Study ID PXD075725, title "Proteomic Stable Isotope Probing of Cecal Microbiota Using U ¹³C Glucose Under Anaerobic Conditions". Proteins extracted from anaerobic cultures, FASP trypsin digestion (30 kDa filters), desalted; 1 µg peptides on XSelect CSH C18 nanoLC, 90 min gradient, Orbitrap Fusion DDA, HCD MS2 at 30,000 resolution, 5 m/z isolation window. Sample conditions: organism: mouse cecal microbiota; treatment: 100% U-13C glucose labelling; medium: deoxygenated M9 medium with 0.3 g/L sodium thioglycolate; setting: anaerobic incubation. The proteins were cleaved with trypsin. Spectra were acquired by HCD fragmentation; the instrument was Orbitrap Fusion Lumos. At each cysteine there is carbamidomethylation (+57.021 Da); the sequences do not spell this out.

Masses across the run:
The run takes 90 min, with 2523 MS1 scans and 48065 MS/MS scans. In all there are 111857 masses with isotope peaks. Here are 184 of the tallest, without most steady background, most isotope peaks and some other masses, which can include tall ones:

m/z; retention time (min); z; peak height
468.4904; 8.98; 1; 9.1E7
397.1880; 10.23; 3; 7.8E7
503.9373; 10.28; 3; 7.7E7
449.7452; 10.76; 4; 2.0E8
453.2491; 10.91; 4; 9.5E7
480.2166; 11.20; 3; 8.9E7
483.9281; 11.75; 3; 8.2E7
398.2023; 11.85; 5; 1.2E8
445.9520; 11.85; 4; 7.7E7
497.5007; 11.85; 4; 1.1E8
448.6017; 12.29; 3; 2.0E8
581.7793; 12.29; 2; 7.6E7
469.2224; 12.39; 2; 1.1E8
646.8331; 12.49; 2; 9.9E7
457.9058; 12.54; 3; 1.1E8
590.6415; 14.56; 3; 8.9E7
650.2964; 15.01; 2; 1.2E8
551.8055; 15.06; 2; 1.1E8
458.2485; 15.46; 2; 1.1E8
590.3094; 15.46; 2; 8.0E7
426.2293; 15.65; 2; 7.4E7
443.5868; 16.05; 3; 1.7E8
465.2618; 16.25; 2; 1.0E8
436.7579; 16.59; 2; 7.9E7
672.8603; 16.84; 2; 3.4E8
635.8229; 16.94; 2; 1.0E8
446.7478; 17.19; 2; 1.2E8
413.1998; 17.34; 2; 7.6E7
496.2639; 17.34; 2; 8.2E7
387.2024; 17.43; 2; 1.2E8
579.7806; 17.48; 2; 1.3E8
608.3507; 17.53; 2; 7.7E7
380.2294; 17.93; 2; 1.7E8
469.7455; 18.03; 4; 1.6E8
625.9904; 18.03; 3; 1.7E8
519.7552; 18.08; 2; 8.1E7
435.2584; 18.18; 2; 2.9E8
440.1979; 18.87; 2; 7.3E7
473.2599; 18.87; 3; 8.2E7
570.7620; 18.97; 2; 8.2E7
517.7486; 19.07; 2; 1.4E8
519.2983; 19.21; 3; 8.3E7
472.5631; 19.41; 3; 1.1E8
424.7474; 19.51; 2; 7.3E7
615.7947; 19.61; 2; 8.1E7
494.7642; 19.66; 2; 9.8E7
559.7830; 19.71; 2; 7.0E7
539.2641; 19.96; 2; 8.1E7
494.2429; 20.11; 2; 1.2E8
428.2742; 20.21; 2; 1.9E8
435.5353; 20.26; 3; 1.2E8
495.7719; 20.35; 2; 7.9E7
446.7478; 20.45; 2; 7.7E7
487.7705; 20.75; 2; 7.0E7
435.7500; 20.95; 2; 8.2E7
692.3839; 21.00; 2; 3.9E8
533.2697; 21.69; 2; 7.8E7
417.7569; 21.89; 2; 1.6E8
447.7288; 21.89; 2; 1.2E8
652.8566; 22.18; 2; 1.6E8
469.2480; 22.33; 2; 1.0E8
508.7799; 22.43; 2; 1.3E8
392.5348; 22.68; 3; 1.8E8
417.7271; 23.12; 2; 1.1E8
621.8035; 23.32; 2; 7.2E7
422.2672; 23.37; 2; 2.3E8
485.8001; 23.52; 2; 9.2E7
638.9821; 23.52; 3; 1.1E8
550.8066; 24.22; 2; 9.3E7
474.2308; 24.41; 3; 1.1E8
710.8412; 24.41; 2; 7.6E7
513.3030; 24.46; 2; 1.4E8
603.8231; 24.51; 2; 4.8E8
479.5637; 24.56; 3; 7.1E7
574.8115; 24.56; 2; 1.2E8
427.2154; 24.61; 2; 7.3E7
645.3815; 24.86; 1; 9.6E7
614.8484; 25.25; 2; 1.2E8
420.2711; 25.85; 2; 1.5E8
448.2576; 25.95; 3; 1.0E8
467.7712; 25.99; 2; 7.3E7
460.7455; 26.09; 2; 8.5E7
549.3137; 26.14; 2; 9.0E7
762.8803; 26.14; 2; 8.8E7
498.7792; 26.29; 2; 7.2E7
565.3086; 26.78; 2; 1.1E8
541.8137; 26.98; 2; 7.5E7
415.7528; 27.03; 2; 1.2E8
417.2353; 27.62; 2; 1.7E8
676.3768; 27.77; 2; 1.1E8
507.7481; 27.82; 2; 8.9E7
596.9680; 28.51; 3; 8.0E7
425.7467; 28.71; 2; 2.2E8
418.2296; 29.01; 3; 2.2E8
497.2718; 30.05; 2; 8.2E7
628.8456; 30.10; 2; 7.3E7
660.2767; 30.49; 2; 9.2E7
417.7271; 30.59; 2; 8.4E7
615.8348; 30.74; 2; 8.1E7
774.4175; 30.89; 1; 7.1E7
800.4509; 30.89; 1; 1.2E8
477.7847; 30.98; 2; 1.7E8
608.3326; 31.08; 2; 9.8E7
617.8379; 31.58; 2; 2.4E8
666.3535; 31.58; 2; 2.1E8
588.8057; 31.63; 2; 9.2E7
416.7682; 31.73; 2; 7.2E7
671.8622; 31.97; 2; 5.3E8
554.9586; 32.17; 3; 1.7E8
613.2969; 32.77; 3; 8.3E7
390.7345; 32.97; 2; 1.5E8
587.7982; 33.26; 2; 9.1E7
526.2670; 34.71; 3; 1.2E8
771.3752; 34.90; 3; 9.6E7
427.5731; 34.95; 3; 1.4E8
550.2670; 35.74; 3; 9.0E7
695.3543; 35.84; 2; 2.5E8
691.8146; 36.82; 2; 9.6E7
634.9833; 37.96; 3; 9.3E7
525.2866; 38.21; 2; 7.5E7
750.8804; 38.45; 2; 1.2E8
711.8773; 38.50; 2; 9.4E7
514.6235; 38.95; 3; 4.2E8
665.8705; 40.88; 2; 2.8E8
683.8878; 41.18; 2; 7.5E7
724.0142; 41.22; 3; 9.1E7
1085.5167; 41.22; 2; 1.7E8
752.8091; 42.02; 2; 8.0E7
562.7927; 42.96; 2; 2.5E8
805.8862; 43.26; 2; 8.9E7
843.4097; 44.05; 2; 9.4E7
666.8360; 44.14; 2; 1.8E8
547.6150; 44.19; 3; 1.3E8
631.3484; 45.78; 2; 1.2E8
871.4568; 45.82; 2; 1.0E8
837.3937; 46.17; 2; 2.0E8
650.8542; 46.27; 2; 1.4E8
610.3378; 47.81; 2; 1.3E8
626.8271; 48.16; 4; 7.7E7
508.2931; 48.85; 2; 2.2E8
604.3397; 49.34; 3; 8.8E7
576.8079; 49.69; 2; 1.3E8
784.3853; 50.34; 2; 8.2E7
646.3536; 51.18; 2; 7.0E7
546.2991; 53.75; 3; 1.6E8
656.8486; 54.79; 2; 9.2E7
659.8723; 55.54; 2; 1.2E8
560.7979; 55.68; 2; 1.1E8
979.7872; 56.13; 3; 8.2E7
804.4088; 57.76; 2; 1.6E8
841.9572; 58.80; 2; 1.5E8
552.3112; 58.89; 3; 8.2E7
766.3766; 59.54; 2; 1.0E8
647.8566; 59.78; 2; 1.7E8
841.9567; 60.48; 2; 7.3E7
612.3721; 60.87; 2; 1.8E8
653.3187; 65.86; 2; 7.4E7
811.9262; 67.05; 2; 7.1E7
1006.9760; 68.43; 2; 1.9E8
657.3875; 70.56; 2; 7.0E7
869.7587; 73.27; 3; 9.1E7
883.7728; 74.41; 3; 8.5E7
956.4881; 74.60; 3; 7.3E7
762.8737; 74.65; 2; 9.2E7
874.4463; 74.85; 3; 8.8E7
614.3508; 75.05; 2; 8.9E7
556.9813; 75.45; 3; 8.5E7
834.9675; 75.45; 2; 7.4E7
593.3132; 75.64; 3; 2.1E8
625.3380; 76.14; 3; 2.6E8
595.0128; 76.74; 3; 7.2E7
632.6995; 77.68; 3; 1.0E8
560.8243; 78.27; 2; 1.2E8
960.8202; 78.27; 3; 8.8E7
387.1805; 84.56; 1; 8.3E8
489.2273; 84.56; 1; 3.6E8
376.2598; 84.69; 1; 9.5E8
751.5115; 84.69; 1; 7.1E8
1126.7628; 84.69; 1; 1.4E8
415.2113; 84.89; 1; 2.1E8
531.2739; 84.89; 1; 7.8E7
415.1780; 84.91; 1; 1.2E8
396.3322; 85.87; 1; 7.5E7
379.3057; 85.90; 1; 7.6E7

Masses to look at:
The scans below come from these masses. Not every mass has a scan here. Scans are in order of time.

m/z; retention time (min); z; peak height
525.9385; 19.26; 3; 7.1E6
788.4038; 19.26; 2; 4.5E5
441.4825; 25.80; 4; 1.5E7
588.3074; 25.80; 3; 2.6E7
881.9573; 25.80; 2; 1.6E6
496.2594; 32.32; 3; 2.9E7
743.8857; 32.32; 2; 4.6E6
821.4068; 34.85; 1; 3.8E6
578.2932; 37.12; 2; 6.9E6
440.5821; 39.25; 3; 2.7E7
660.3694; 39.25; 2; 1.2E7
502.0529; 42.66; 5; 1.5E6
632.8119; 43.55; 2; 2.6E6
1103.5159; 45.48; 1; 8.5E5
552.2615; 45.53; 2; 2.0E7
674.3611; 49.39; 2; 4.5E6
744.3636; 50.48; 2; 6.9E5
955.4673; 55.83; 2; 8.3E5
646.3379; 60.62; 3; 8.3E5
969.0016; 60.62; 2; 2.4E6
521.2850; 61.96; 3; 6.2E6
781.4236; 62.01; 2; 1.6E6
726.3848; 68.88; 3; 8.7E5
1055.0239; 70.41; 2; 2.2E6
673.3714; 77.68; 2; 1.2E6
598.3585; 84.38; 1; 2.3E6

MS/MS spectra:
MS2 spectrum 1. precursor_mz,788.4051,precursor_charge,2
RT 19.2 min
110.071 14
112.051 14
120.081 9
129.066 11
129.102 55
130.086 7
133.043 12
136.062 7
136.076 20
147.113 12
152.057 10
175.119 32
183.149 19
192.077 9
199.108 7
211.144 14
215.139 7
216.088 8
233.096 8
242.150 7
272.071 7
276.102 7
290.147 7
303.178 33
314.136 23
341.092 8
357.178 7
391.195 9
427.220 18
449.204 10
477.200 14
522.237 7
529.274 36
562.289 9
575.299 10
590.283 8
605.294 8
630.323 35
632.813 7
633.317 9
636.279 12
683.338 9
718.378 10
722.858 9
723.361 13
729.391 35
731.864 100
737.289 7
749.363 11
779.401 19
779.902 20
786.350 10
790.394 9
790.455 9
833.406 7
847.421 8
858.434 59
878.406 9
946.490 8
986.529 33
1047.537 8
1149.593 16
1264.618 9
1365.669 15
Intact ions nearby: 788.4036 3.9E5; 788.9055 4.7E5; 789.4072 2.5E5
Potential peptides:
1. IPTDYKEVTPEQR, 99%
Interpreted peaks: 175.12 y1, 303.18 y2, 529.27 y4, 630.32 y5, 729.39 y6, 858.43 y7, 986.53 y8, 1149.59 y9, 575.30 y9(2+), 1264.62 y10, 632.81 y10(2+), 1365.67 y11, 683.34 y11(2+), 731.86 y12(2+), 211.14 b2, 427.22 b4, 590.28 b5, 718.38 b6, 847.42 b7, 946.49 b8, 1047.54 b9, 722.86 y12-H2O(2+), 183.15 a2, 562.29 a5, 779.40 parent-H2O(2+), 199.11 PT internal, 314.14 PTD internal, 477.20 PTDY internal, 605.29 PTDYK internal, 136.08 Imm-Y, 633.32 y10(2+) iso1, 723.36 y12-H2O(2+) iso1, 779.90 parent-H2O(2+) iso1

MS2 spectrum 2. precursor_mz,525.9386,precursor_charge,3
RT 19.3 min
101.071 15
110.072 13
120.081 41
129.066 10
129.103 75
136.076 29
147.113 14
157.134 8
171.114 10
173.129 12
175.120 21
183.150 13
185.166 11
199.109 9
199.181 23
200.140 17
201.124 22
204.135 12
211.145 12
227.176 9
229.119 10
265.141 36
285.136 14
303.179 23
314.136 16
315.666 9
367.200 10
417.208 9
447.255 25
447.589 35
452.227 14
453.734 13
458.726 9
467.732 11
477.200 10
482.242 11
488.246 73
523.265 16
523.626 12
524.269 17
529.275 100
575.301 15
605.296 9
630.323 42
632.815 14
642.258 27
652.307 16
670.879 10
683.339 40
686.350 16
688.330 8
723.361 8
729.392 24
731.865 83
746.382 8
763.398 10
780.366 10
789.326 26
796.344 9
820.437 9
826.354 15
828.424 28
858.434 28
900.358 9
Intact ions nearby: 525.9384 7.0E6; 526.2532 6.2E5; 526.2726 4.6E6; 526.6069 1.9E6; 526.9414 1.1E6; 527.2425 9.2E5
The same neutral mass as scan 1, at another charge and at about the same time. Recurring here: that scan's y4, y5, y6, y7, y9(2+), y10(2+), y11(2+) and y12(2+).
Potential peptides:
1. IPTDYKEVTPEQR, 99%
Interpreted peaks: 175.12 y1, 303.18 y2, 529.28 y4, 265.14 y4(2+), 630.32 y5, 315.67 y5(2+), 729.39 y6, 858.43 y7, 575.30 y9(2+), 632.82 y10(2+), 683.34 y11(2+), 731.87 y12(2+), 488.25 y12(3+), 211.15 b2, 524.27 b9(2+), 183.15 a2, 314.14 PTD internal, 477.20 PTDY internal, 605.30 PTDYK internal, 101.07 Imm-Q, 136.08 Imm-Y

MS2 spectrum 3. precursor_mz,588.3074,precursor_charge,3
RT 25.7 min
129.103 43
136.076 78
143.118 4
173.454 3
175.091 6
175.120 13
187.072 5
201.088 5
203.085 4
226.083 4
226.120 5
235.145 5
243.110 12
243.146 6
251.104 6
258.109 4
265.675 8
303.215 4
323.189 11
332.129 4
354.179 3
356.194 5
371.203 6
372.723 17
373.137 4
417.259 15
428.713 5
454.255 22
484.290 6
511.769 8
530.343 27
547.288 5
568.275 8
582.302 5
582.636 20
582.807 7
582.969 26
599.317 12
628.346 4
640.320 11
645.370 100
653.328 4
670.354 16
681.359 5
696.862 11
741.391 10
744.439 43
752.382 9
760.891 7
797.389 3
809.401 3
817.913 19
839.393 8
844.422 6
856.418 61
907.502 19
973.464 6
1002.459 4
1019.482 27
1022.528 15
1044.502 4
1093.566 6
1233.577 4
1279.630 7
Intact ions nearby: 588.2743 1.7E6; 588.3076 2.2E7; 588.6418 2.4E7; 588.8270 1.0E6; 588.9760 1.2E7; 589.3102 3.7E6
Potential peptides:
1. KNQIDAADYVDLNKR, 99%
Interpreted peaks: 175.12 y1, 303.22 y2, 417.26 y3, 530.34 y4, 265.68 y4(2+), 645.37 y5, 323.19 y5(2+), 744.44 y6, 372.72 y6(2+), 907.50 y7, 454.26 y7(2+), 1022.53 y8, 511.77 y8(2+), 1093.57 y9, 547.29 y9(2+), 582.81 y10(2+), 1279.63 y11, 640.32 y11(2+), 696.86 y12(2+), 760.89 y13(2+), 817.91 y14(2+), 243.15 b2, 371.20 b3, 484.29 b4, 599.32 b5, 670.35 b6, 741.39 b7, 856.42 b8, 428.71 b8(2+), 1019.48 b9, 1233.58 b11, 628.35 y5-NH3, 752.38 y13-NH3(2+), 809.40 y14-NH3(2+), 226.12 b2-NH3, 354.18 b3-NH3, 653.33 b6-NH3, 839.39 b8-NH3, 1002.46 b9-NH3, 582.30 parent-H2O(3+), 582.64 parent-NH3(3+), 187.07 DA internal, 243.11 NQ internal, 258.11 DAA internal, 356.19 NQI internal, 373.14 DAAD internal, 136.08 Imm-Y, 582.97 parent-NH3(3+) iso1
Looks chimeric with: MAEYIYTER, charge 2, m/z 588.27; its peaks: 203.09 b2, 332.13 b3, 568.28 y4, 681.36 y5, 844.42 y6, 973.46 y7, 1044.50 y8

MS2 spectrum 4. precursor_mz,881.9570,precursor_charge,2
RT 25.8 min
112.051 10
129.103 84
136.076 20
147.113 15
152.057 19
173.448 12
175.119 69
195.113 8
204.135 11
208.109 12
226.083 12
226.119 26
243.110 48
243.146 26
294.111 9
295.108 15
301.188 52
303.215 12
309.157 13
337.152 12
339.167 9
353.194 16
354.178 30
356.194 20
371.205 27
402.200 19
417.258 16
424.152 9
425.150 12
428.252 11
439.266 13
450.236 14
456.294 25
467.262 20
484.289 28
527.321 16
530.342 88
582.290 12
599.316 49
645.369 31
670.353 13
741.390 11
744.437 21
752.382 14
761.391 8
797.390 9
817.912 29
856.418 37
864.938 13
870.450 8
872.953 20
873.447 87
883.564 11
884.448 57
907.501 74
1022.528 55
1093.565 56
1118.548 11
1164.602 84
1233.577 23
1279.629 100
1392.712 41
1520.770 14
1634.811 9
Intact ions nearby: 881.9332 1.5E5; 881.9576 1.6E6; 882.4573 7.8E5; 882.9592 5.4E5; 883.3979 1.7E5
Same neutral mass as scan 3, at another charge and at about the same time. Shared peaks include scan 3's y4, y5, y6, y7, y8, y9, y11 and y14(2+).
Potential peptides:
1. KNQIDAADYVDLNKR, 99%
Interpreted peaks: 175.12 y1, 303.22 y2, 417.26 y3, 530.34 y4, 645.37 y5, 744.44 y6, 907.50 y7, 1022.53 y8, 1093.57 y9, 1164.60 y10, 1279.63 y11, 1392.71 y12, 1520.77 y13, 1634.81 y14, 817.91 y14(2+), 243.15 b2, 371.21 b3, 484.29 b4, 599.32 b5, 670.35 b6, 741.39 b7, 856.42 b8, 1118.55 b10, 1233.58 b11, 752.38 y13-NH3(2+), 226.12 b2-NH3, 353.19 b3-H2O, 354.18 b3-NH3, 467.26 b4-NH3, 582.29 b5-NH3, 456.29 a4, 872.95 parent-H2O(2+), 873.45 parent-NH3(2+), 243.11 NQ internal, 356.19 NQI internal, 136.08 Imm-Y

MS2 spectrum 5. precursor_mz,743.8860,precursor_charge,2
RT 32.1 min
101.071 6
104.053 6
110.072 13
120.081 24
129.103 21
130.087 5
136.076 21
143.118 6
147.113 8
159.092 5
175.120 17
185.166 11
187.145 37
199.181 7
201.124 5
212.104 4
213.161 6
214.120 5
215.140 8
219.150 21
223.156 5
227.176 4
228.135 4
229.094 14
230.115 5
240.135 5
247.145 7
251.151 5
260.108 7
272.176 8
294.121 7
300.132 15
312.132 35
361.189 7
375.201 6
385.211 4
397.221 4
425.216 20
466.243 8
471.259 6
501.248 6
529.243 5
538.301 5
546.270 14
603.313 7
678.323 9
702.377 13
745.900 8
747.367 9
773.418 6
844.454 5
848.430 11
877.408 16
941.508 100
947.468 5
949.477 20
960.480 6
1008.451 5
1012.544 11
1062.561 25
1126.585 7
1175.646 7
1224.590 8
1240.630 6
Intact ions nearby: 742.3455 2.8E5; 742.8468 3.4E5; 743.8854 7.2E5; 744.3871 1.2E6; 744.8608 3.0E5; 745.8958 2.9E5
Potential peptides:
1. FVNNAPAAVVEAER, 99%
Interpreted peaks: 175.12 y1, 375.20 y3, 603.31 y5, 702.38 y6, 773.42 y7, 844.45 y8, 941.51 y9, 471.26 y9(2+), 1012.54 y10, 1126.59 y11, 1240.63 y12, 247.15 b2, 361.19 b3, 546.27 b5, 529.24 b5-NH3, 219.15 a2, 240.14 APA internal, 300.13 NNA internal, 120.08 Imm-F

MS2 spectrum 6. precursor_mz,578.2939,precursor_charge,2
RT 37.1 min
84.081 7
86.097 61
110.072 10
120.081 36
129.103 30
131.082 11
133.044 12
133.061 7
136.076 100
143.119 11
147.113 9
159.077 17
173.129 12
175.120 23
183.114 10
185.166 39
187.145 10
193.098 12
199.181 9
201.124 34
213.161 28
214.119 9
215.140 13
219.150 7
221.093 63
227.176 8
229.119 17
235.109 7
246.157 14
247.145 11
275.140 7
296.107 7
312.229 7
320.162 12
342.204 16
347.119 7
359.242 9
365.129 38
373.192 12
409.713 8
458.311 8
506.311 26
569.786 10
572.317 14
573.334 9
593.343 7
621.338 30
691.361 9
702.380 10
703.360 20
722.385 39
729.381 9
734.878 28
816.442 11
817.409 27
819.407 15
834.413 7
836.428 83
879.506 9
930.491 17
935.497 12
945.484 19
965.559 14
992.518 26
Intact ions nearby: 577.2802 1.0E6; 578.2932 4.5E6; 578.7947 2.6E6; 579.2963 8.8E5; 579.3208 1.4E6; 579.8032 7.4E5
Potential peptides:
1. YGVNTDFIAR, 99%
Interpreted peaks: 175.12 y1, 246.16 y2, 359.24 y3, 506.31 y4, 621.34 y5, 722.39 y6, 836.43 y7, 935.50 y8, 992.52 y9, 221.09 b2, 320.16 b3, 819.41 y7-NH3, 409.71 y7-H2O(2+), 193.10 a2, 569.79 parent-NH3(2+), 214.12 VN internal, 86.10 Imm-L/I, 120.08 Imm-F, 136.08 Imm-Y

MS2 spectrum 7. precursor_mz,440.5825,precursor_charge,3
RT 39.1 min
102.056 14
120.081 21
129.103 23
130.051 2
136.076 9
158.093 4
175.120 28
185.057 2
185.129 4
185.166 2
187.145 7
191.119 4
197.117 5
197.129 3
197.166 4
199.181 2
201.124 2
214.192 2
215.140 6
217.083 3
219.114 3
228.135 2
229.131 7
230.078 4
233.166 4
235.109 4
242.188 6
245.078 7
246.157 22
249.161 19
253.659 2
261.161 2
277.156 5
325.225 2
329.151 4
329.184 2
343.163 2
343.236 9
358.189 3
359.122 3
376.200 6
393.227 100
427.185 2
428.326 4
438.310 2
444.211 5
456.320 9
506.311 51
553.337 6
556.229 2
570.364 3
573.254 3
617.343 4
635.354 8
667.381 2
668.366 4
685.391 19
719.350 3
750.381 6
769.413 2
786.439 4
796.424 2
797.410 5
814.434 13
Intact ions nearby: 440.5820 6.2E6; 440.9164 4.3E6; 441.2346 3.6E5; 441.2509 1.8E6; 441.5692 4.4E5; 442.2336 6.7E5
Potential peptides:
1. KITLNDEIFAR, 99%
Interpreted peaks: 175.12 y1, 246.16 y2, 393.23 y3, 197.12 y3(2+), 506.31 y4, 253.66 y4(2+), 635.35 y5, 750.38 y6, 242.19 b2, 343.24 b3, 456.32 b4, 570.36 b5, 685.39 b6, 814.43 b7, 158.09 y1-NH3, 229.13 y2-NH3, 376.20 y3-NH3, 617.34 y5-H2O, 325.23 b3-H2O, 438.31 b4-H2O, 553.34 b5-NH3, 667.38 b6-H2O, 668.37 b6-NH3, 796.42 b7-H2O, 797.41 b7-NH3, 214.19 a2, 428.33 a4, 786.44 a7, 187.15 IT-CO internal, 191.12 FA-CO internal, 197.13 IT-H2O internal, 215.14 IT internal, 217.08 DE-CO internal, 219.11 FA internal, 228.14 LN internal, 230.08 ND internal, 233.17 IF-CO internal, 245.08 DE internal, 261.16 IF internal, 329.18 TLN internal, 343.16 LND internal, 359.12 NDE internal, 444.21 TLND internal, 102.06 Imm-E, 120.08 Imm-F

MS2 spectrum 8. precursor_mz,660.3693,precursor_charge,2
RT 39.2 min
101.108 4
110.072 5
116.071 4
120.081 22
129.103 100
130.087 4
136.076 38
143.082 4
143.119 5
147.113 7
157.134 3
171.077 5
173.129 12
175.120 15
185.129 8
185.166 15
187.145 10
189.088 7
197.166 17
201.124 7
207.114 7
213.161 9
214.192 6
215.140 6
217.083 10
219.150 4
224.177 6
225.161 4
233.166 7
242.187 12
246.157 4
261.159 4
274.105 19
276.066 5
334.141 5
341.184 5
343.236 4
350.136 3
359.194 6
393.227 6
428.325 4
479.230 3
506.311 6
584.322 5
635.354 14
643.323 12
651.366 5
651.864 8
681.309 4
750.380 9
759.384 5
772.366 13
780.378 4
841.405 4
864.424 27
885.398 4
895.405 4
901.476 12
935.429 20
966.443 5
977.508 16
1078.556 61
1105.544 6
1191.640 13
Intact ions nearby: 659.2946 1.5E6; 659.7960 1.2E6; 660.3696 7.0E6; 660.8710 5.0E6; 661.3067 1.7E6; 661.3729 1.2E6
The same neutral mass as scan 7, in a different charge state and at about the same time. The peaks in common include scan 7's b2, b3, y1, y2, y3, y4, y5 and y6.
Potential peptides:
1. KITLNDEIFAR, 99%
Interpreted peaks: 175.12 y1, 246.16 y2, 393.23 y3, 506.31 y4, 635.35 y5, 750.38 y6, 864.42 y7, 977.51 y8, 1078.56 y9, 1191.64 y10, 242.19 b2, 343.24 b3, 224.18 b2-H2O, 225.16 b2-NH3, 101.11 a1, 214.19 a2, 651.37 parent-H2O(2+), 651.86 parent-NH3(2+), 120.08 Imm-F

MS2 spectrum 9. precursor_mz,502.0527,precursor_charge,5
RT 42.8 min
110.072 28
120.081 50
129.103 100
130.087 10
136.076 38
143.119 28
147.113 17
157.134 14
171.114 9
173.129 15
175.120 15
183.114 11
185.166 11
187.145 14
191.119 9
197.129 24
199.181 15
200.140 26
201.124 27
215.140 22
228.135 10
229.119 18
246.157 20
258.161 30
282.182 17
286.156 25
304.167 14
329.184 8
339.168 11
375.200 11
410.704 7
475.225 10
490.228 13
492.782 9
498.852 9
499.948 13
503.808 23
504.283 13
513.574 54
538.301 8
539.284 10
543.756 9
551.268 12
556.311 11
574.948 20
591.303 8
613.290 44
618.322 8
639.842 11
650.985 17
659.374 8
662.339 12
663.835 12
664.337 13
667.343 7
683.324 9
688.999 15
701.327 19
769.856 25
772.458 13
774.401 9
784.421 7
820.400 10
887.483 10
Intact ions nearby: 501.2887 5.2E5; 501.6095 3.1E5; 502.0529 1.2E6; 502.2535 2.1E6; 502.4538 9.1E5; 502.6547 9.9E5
Potential peptides:
1. AKELNLDAIHDTVHEMAKDEAR, 99%
Interpreted peaks: 175.12 y1, 246.16 y2, 375.20 y3, 490.23 y4, 618.32 y5, 820.40 y7, 410.70 y7(2+), 475.23 y8(2+), 543.76 y9(2+), 701.33 y12(2+), 769.86 y13(2+), 513.57 y13(3+), 551.27 y14(3+), 574.95 y15(3+), 613.29 y16(3+), 650.99 y17(3+), 689.00 y18(3+), 200.14 b2, 329.18 b3, 556.31 b5, 784.42 b7, 183.11 b2-NH3, 538.30 b5-H2O, 539.28 b5-NH3, 110.07 Imm-H

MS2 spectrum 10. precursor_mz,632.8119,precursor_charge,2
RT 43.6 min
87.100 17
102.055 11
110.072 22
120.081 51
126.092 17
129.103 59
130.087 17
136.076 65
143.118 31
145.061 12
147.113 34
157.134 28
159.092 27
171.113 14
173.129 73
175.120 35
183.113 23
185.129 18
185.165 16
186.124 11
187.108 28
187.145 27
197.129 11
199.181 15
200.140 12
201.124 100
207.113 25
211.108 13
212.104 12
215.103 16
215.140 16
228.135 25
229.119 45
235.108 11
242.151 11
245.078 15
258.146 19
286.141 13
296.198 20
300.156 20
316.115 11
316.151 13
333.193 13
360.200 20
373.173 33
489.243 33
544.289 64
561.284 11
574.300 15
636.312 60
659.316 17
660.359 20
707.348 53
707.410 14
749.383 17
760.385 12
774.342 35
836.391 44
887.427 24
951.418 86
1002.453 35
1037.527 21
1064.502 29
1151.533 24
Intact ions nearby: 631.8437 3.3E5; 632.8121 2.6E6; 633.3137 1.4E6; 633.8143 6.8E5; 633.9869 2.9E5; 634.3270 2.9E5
Potential peptides:
1. ISIDEAFEANR, 99%
Interpreted peaks: 175.12 y1, 360.20 y3, 489.24 y4, 636.31 y5, 707.35 y6, 836.39 y7, 951.42 y8, 1064.50 y9, 1151.53 y10, 201.12 b2, 183.11 b2-H2O, 296.20 b3-H2O, 173.13 a2, 316.12 DEA internal, 316.15 SID internal, 102.06 Imm-E, 120.08 Imm-F

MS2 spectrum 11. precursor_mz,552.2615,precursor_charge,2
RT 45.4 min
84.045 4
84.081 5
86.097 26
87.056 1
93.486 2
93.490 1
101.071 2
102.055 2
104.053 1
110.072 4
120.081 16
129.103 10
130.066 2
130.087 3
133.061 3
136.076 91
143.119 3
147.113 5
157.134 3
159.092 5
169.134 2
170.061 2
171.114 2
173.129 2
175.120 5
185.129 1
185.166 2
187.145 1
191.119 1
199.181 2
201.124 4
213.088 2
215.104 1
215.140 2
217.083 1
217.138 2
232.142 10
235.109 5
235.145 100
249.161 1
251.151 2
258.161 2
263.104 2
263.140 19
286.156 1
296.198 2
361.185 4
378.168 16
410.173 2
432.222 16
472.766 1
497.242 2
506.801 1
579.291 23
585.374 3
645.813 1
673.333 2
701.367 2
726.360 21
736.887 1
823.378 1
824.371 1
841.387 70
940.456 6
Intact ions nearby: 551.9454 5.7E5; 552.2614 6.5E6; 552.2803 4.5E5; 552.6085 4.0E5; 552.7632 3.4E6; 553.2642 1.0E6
Potential peptides:
1. YVDFFAEGR, 99%
Interpreted peaks: 175.12 y1, 232.14 y2, 361.19 y3, 432.22 y4, 579.29 y5, 726.36 y6, 841.39 y7, 940.46 y8, 263.14 b2, 378.17 b3, 823.38 y7-H2O, 235.15 a2, 215.10 VD internal, 235.11 DF-CO internal, 263.10 DF internal, 410.17 DFF internal, 84.05 Imm-E-H2O, 102.06 Imm-E, 120.08 Imm-F, 136.08 Imm-Y

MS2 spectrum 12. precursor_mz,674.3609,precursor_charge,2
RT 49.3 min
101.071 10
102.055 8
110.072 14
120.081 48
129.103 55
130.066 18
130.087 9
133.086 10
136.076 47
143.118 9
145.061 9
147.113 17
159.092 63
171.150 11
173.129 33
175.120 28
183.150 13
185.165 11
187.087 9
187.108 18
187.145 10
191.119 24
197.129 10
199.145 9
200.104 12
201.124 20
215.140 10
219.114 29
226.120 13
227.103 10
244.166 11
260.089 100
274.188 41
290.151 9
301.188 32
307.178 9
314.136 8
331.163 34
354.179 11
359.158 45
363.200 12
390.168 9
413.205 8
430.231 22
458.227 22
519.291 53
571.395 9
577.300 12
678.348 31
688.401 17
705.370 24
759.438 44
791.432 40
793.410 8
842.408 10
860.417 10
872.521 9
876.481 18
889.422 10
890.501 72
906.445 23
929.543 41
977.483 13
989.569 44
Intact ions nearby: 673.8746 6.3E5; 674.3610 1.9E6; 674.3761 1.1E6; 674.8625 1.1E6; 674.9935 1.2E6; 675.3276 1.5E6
Potential peptides:
1. SGDVVVITFEGPK, 99%
Interpreted peaks: 147.11 y1, 244.17 y2, 301.19 y3, 430.23 y4, 577.30 y5, 678.35 y6, 791.43 y7, 890.50 y8, 989.57 y9, 145.06 b2, 260.09 b3, 359.16 b4, 458.23 b5, 129.10 y1-H2O, 130.09 y1-NH3, 413.21 y4-NH3, 331.16 y6-NH3(2+), 102.06 Imm-E, 120.08 Imm-F
Looks chimeric with: FAAQGIATVVDVR, charge 2, m/z 673.87; its peaks: 175.12 y1, 219.11 b2, 274.19 y2, 290.15 b3, 688.40 y6, 759.44 y7, 872.52 y8, 929.54 y9

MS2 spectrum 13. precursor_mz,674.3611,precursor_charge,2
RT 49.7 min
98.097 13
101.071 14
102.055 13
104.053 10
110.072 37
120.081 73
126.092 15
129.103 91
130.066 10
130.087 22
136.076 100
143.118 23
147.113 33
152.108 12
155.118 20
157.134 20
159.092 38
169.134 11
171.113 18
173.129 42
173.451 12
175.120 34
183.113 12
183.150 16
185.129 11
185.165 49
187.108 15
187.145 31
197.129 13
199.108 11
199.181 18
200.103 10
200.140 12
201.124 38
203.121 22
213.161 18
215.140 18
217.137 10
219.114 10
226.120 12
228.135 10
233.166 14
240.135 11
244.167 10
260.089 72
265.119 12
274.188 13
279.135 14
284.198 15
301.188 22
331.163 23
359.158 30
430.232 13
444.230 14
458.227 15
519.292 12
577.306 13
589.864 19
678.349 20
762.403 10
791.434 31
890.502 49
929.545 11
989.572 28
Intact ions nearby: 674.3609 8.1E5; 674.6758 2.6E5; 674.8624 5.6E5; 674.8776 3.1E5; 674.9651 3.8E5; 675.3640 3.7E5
Same precursor as scan 12 and at about the same time. The peaks in common include scan 12's y2, y3, y4, y5, y6, y7, y8 and y9.
Potential peptides:
1. SGDVVVITFEGPK, 99%
Interpreted peaks: 147.11 y1, 244.17 y2, 301.19 y3, 430.23 y4, 577.31 y5, 678.35 y6, 791.43 y7, 890.50 y8, 989.57 y9, 260.09 b3, 359.16 b4, 458.23 b5, 129.10 y1-H2O, 130.09 y1-NH3, 331.16 y6-NH3(2+), 102.06 Imm-E, 120.08 Imm-F

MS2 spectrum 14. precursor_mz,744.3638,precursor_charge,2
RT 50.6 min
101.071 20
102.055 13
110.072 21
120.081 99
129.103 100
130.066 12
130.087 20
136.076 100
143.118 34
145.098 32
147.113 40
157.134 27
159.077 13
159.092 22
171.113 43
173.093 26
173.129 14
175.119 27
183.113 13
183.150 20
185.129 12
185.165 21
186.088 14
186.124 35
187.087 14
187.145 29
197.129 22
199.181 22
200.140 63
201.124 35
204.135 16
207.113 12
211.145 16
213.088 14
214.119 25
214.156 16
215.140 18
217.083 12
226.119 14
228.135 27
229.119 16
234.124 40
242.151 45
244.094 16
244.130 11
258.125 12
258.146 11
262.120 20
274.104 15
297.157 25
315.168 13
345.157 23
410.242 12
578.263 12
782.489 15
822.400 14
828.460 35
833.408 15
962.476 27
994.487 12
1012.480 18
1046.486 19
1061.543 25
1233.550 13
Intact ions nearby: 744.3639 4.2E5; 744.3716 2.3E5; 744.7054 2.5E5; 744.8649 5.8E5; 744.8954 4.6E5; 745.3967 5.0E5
Potential peptides:
1. NFTISNYQLMEK, 90%
Interpreted peaks: 147.11 y1, 1012.48 y8, 262.12 b2, 129.10 y1-H2O, 130.09 y1-NH3, 258.15 y2-H2O, 345.16 b3-H2O, 234.12 a2, 297.16 ISN-H2O internal, 315.17 ISN internal, 101.07 Imm-Q, 102.06 Imm-E, 120.08 Imm-F, 136.08 Imm-Y

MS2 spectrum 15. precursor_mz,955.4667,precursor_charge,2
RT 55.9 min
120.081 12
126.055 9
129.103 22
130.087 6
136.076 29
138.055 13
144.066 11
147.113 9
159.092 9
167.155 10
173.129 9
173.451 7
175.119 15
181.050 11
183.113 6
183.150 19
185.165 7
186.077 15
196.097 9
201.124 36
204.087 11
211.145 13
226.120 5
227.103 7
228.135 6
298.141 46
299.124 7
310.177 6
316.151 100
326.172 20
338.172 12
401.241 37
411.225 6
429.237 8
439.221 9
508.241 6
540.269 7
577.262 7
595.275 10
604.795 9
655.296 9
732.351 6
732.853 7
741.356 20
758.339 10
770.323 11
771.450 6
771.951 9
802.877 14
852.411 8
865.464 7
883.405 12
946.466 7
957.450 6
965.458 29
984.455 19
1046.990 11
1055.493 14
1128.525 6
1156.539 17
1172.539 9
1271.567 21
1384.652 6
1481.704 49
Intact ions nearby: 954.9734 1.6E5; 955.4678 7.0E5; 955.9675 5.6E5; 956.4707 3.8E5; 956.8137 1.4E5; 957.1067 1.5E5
Potential peptides:
1. LSDIPLDTATIDDE[+14.0157]SYK, 50%
2. LSDIPLDTATIDD[+14.0157]ESYK, 30%
3. anything else, 20%
Localization is not certain.
Interpreted peaks, assuming the first: 147.11 y1, 310.18 y2, 540.27 y4, 655.30 y5, 770.32 y6, 883.41 y7, 984.46 y8, 1055.49 y9, 1156.54 y10, 1271.57 y11, 1384.65 y12, 1481.70 y13, 741.36 y13(2+), 201.12 b2, 316.15 b3, 429.24 b4, 129.10 y1-H2O, 130.09 y1-NH3, 732.35 y13-H2O(2+), 183.11 b2-H2O, 298.14 b3-H2O, 411.23 b4-H2O, 173.13 a2, 401.24 a4, 946.47 parent-H2O(2+), 183.15 IP-CO internal, 211.15 IP internal, 326.17 DIP internal, 136.08 Imm-Y, 732.85 y13-H2O(2+) iso1

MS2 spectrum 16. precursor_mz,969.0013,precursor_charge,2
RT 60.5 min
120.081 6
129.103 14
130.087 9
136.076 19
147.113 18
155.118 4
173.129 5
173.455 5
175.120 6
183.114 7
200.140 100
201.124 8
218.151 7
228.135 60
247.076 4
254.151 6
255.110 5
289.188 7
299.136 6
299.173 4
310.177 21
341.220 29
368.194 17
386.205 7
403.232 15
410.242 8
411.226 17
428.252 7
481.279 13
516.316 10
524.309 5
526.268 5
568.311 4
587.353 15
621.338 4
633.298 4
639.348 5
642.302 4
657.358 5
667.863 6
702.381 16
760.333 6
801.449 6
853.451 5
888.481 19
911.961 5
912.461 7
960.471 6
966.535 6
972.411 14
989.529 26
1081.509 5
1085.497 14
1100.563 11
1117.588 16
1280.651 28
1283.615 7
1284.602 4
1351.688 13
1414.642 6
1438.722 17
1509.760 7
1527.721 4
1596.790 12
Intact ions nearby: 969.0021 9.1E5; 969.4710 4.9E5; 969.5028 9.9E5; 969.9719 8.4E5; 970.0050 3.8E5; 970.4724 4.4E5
Potential peptides:
1. NIISASAYQTSVDALNAAK, 99%
Interpreted peaks: 147.11 y1, 218.15 y2, 289.19 y3, 403.23 y4, 516.32 y5, 587.35 y6, 702.38 y7, 801.45 y8, 888.48 y9, 989.53 y10, 1117.59 y11, 1280.65 y12, 1351.69 y13, 1438.72 y14, 1509.76 y15, 1596.79 y16, 228.14 b2, 341.22 b3, 428.25 b4, 657.36 b7, 129.10 y1-H2O, 130.09 y1-NH3, 201.12 y2-NH3, 386.21 y4-NH3, 1100.56 y11-NH3, 410.24 b4-H2O, 411.23 b4-NH3, 481.28 b5-H2O, 568.31 b6-H2O, 639.35 b7-H2O, 200.14 a2, 299.17 ALN internal, 136.08 Imm-Y

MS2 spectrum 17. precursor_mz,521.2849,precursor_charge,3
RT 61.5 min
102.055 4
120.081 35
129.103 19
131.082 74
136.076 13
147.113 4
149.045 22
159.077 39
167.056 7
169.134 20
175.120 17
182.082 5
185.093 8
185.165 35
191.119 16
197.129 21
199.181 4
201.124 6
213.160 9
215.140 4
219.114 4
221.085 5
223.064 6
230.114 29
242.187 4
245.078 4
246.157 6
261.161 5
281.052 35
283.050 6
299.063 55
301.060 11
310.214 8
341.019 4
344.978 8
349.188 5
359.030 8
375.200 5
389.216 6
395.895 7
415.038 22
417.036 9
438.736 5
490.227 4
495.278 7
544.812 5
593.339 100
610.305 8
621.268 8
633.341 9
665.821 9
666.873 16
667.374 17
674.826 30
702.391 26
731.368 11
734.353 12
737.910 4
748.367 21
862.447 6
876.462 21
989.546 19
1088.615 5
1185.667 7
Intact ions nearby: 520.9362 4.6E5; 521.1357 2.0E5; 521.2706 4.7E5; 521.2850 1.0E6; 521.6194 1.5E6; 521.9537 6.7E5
Potential peptides:
1. SAAFPVIKDLMVDR, 99%
Interpreted peaks: 175.12 y1, 389.22 y3, 633.34 y5, 748.37 y6, 876.46 y7, 438.74 y7(2+), 989.55 y8, 495.28 y8(2+), 1088.62 y9, 544.81 y9(2+), 1185.67 y10, 593.34 y10(2+), 666.87 y11(2+), 702.39 y12(2+), 737.91 y13(2+), 159.08 b2, 230.11 b3, 131.08 a2, 169.13 PV-CO internal, 185.17 VI-CO internal, 191.12 AF-CO internal, 197.13 PV internal, 213.16 VI internal, 219.11 AF internal, 242.19 IK internal, 310.21 PVI internal, 120.08 Imm-F, 667.37 y11(2+) iso1

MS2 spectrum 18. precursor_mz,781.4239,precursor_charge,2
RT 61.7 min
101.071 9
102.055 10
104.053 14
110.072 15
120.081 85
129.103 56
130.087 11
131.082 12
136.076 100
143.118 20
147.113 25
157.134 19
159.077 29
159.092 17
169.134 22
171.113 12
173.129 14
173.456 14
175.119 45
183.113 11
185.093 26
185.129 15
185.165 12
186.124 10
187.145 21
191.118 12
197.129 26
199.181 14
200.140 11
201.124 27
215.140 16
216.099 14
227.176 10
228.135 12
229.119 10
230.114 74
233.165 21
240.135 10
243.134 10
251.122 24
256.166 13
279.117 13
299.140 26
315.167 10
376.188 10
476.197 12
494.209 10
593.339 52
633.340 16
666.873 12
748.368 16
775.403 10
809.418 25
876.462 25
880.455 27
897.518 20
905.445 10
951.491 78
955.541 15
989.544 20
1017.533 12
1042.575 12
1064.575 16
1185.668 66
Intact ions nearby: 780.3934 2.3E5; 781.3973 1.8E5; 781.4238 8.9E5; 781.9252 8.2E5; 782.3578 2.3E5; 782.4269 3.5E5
The same neutral mass as scan 17, in a different charge state and at about the same time. Shared peaks include that scan's y1, y5, y6, y7, y8, y10, y10(2+) and y11(2+).
Potential peptides:
1. SAAFPVIKDLMVDR, 99%
Interpreted peaks: 175.12 y1, 633.34 y5, 748.37 y6, 876.46 y7, 989.54 y8, 1185.67 y10, 593.34 y10(2+), 666.87 y11(2+), 159.08 b2, 230.11 b3, 131.08 a2, 104.05 Imm-M, 120.08 Imm-F

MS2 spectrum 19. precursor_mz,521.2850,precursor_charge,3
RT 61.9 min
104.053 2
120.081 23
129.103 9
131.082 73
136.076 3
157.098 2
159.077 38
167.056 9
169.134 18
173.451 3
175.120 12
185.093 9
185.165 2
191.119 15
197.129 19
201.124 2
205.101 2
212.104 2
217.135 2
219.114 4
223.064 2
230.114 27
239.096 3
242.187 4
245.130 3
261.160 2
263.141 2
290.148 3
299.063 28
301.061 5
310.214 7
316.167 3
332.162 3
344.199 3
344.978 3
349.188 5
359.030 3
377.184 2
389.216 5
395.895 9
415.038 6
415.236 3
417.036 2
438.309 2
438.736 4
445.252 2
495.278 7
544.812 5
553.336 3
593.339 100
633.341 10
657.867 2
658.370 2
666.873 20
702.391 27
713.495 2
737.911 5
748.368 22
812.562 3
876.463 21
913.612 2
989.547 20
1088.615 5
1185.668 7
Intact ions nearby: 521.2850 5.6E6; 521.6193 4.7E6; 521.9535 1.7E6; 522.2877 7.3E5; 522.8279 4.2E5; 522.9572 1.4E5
The same neutral mass as scan 18, at another charge and at about the same time. Recurring here: scan 18's y1, y5, y6, y7, y8, y10, y10(2+) and y11(2+).
Potential peptides:
1. SAAFPVIKDLMVDR, 99%
Interpreted peaks: 175.12 y1, 290.15 y2, 389.22 y3, 633.34 y5, 748.37 y6, 876.46 y7, 438.74 y7(2+), 989.55 y8, 495.28 y8(2+), 1088.62 y9, 544.81 y9(2+), 1185.67 y10, 593.34 y10(2+), 666.87 y11(2+), 702.39 y12(2+), 737.91 y13(2+), 159.08 b2, 230.11 b3, 377.18 b4, 657.87 y11-H2O(2+), 212.10 b3-H2O, 131.08 a2, 349.19 a4, 169.13 PV-CO internal, 191.12 AF-CO internal, 197.13 PV internal, 217.14 FP-CO internal, 219.11 AF internal, 242.19 IK internal, 245.13 FP internal, 310.21 PVI internal, 316.17 AFP internal, 344.20 FPV internal, 415.24 AFPV internal, 438.31 PVIK internal, 553.34 PVIKD internal, 104.05 Imm-M, 120.08 Imm-F, 658.37 y11-H2O(2+) iso1

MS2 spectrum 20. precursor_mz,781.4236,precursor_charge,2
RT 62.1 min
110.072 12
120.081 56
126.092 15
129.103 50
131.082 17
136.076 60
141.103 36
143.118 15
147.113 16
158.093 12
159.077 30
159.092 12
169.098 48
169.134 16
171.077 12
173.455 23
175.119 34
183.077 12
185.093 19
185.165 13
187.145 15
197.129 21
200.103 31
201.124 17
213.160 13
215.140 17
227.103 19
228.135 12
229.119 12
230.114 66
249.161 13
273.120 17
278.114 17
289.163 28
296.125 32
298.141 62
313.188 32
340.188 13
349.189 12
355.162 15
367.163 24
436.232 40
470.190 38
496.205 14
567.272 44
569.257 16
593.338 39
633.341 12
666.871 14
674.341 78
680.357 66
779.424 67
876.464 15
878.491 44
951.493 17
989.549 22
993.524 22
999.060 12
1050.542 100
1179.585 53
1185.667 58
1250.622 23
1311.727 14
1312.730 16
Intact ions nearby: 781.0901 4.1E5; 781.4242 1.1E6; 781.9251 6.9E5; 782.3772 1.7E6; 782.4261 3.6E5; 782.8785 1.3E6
The same neutral mass as scan 17, at another charge. Recurring here: scan 17's b3, y1, y5, y7, y8, y10, y10(2+) and y11(2+).
Potential peptides:
1. SAAFPVIKDLMVDR, 99%
Interpreted peaks: 175.12 y1, 633.34 y5, 876.46 y7, 989.55 y8, 1185.67 y10, 593.34 y10(2+), 666.87 y11(2+), 159.08 b2, 230.11 b3, 158.09 y1-NH3, 273.12 y2-NH3, 131.08 a2, 120.08 Imm-F
Looks chimeric with: ESPAEGDVVLMFGGR, charge 2, m/z 782.38; its peaks: 289.16 y3, 436.23 y4, 567.27 y5, 680.36 y6, 779.42 y7, 878.49 y8, 993.52 y9, 1050.54 y10, 1179.59 y11, 1250.62 y12

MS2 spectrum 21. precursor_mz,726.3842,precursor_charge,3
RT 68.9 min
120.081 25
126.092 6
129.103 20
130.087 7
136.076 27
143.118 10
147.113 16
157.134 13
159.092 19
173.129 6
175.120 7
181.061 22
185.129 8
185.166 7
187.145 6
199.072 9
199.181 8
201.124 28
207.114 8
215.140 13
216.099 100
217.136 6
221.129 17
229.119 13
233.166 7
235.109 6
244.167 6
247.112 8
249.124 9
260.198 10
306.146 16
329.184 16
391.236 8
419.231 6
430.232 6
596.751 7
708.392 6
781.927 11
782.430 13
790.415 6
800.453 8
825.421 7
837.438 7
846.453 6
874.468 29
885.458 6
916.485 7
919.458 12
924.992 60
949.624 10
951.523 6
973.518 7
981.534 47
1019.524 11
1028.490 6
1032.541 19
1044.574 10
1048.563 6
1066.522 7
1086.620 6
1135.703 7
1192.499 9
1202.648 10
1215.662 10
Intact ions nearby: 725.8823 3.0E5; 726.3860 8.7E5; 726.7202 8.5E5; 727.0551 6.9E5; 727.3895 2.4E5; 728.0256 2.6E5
Potential peptides:
1. SQITGQFTVEDAKDLANVLK, 90%
Interpreted peaks: 147.11 y1, 260.20 y2, 1086.62 y10, 1215.66 y11, 708.39 y13(2+), 781.93 y14(2+), 874.47 y16(2+), 924.99 y17(2+), 981.53 y18(2+), 216.10 b2, 329.18 b3, 430.23 b4, 129.10 y1-H2O, 130.09 y1-NH3, 837.44 y15-NH3(2+), 916.49 y17-NH3(2+), 199.07 b2-NH3, 157.13 LA-CO internal, 173.13 TV-CO internal, 185.13 LA internal, 187.15 IT-CO internal, 201.12 TV internal, 215.14 IT internal, 221.13 FT-CO internal, 229.12 VE internal, 249.12 FT internal, 120.08 Imm-F, 782.43 y14(2+) iso1

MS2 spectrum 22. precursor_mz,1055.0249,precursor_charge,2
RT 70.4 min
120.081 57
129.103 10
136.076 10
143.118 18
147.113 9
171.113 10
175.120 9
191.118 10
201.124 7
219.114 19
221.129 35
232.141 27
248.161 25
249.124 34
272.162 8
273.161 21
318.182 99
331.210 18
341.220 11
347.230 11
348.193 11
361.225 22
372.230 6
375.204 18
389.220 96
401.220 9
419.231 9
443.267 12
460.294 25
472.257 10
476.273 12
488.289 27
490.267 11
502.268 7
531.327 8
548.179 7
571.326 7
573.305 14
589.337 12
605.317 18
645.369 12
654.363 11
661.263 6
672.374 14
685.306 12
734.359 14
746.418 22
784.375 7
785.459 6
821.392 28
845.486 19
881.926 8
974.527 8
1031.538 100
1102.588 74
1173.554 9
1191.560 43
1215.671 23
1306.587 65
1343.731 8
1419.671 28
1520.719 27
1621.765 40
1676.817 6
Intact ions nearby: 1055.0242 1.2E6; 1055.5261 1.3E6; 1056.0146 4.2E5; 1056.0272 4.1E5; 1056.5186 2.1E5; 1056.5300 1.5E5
Potential peptides:
1. GIFAVTTLDCPLSEEEVTK, 99%
Interpreted peaks: 147.11 y1, 248.16 y2, 347.23 y3, 476.27 y4, 605.32 y5, 734.36 y6, 821.39 y7, 1031.54 y9, 1191.56 y10, 1306.59 y11, 1419.67 y12, 1520.72 y13, 1621.77 y14, 171.11 b2, 318.18 b3, 389.22 b4, 488.29 b5, 589.34 b6, 129.10 y1-H2O, 1173.55 y10-H2O, 571.33 b6-H2O, 672.37 b7-H2O, 785.46 b8-H2O, 143.12 a2, 361.23 a4, 460.29 a5, 191.12 FA-CO internal, 201.12 VT internal, 219.11 FA internal, 272.16 AVT internal, 419.23 FAVT internal, 685.31 PLSEEE internal, 120.08 Imm-F

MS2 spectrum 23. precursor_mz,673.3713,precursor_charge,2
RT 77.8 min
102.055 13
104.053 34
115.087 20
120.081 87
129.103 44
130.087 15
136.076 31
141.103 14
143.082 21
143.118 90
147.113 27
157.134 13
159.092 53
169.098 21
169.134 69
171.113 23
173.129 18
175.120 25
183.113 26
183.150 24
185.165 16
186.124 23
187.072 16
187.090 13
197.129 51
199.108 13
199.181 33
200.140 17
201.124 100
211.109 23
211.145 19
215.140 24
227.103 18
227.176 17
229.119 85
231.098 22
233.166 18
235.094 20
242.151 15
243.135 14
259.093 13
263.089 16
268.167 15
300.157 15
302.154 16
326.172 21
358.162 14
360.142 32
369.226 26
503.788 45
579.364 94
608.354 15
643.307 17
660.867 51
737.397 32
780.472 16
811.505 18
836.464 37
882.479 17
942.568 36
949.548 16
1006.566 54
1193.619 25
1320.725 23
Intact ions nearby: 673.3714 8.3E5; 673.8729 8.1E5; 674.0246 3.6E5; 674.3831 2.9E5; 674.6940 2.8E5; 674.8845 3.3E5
Potential peptides:
1. VEPALVFEVTNK, 85%
2. anything else, 15%
Interpreted peaks: 147.11 y1, 737.40 y6, 836.46 y7, 949.55 y8, 229.12 b2, 326.17 b3, 129.10 y1-H2O, 130.09 y1-NH3, 211.11 b2-H2O, 201.12 a2, 102.06 Imm-E, 120.08 Imm-F

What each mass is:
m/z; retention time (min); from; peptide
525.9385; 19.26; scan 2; IPTDYKEVTPEQR
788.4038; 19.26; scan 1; IPTDYKEVTPEQR
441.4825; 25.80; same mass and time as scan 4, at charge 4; KNQIDAADYVDLNKR
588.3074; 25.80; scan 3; KNQIDAADYVDLNKR
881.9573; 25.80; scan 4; KNQIDAADYVDLNKR
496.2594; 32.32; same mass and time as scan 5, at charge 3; FVNNAPAAVVEAER
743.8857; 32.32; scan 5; FVNNAPAAVVEAER
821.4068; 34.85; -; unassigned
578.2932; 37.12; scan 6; YGVNTDFIAR
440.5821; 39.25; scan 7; KITLNDEIFAR
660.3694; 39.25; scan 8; KITLNDEIFAR
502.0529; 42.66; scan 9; AKELNLDAIHDTVHEMAKDEAR
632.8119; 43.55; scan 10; ISIDEAFEANR
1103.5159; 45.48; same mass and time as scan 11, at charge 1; YVDFFAEGR
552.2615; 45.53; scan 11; YVDFFAEGR
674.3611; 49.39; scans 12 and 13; SGDVVVITFEGPK
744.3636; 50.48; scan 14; NFTISNYQLMEK
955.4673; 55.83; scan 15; LSDIPLDTATIDDE[+14.0157]SYK (uncertain)
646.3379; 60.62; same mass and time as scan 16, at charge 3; NIISASAYQTSVDALNAAK
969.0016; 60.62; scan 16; NIISASAYQTSVDALNAAK
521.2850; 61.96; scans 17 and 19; SAAFPVIKDLMVDR
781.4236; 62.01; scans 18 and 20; SAAFPVIKDLMVDR
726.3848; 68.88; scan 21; SQITGQFTVEDAKDLANVLK
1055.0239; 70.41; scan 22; GIFAVTTLDCPLSEEEVTK
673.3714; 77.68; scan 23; VEPALVFEVTNK
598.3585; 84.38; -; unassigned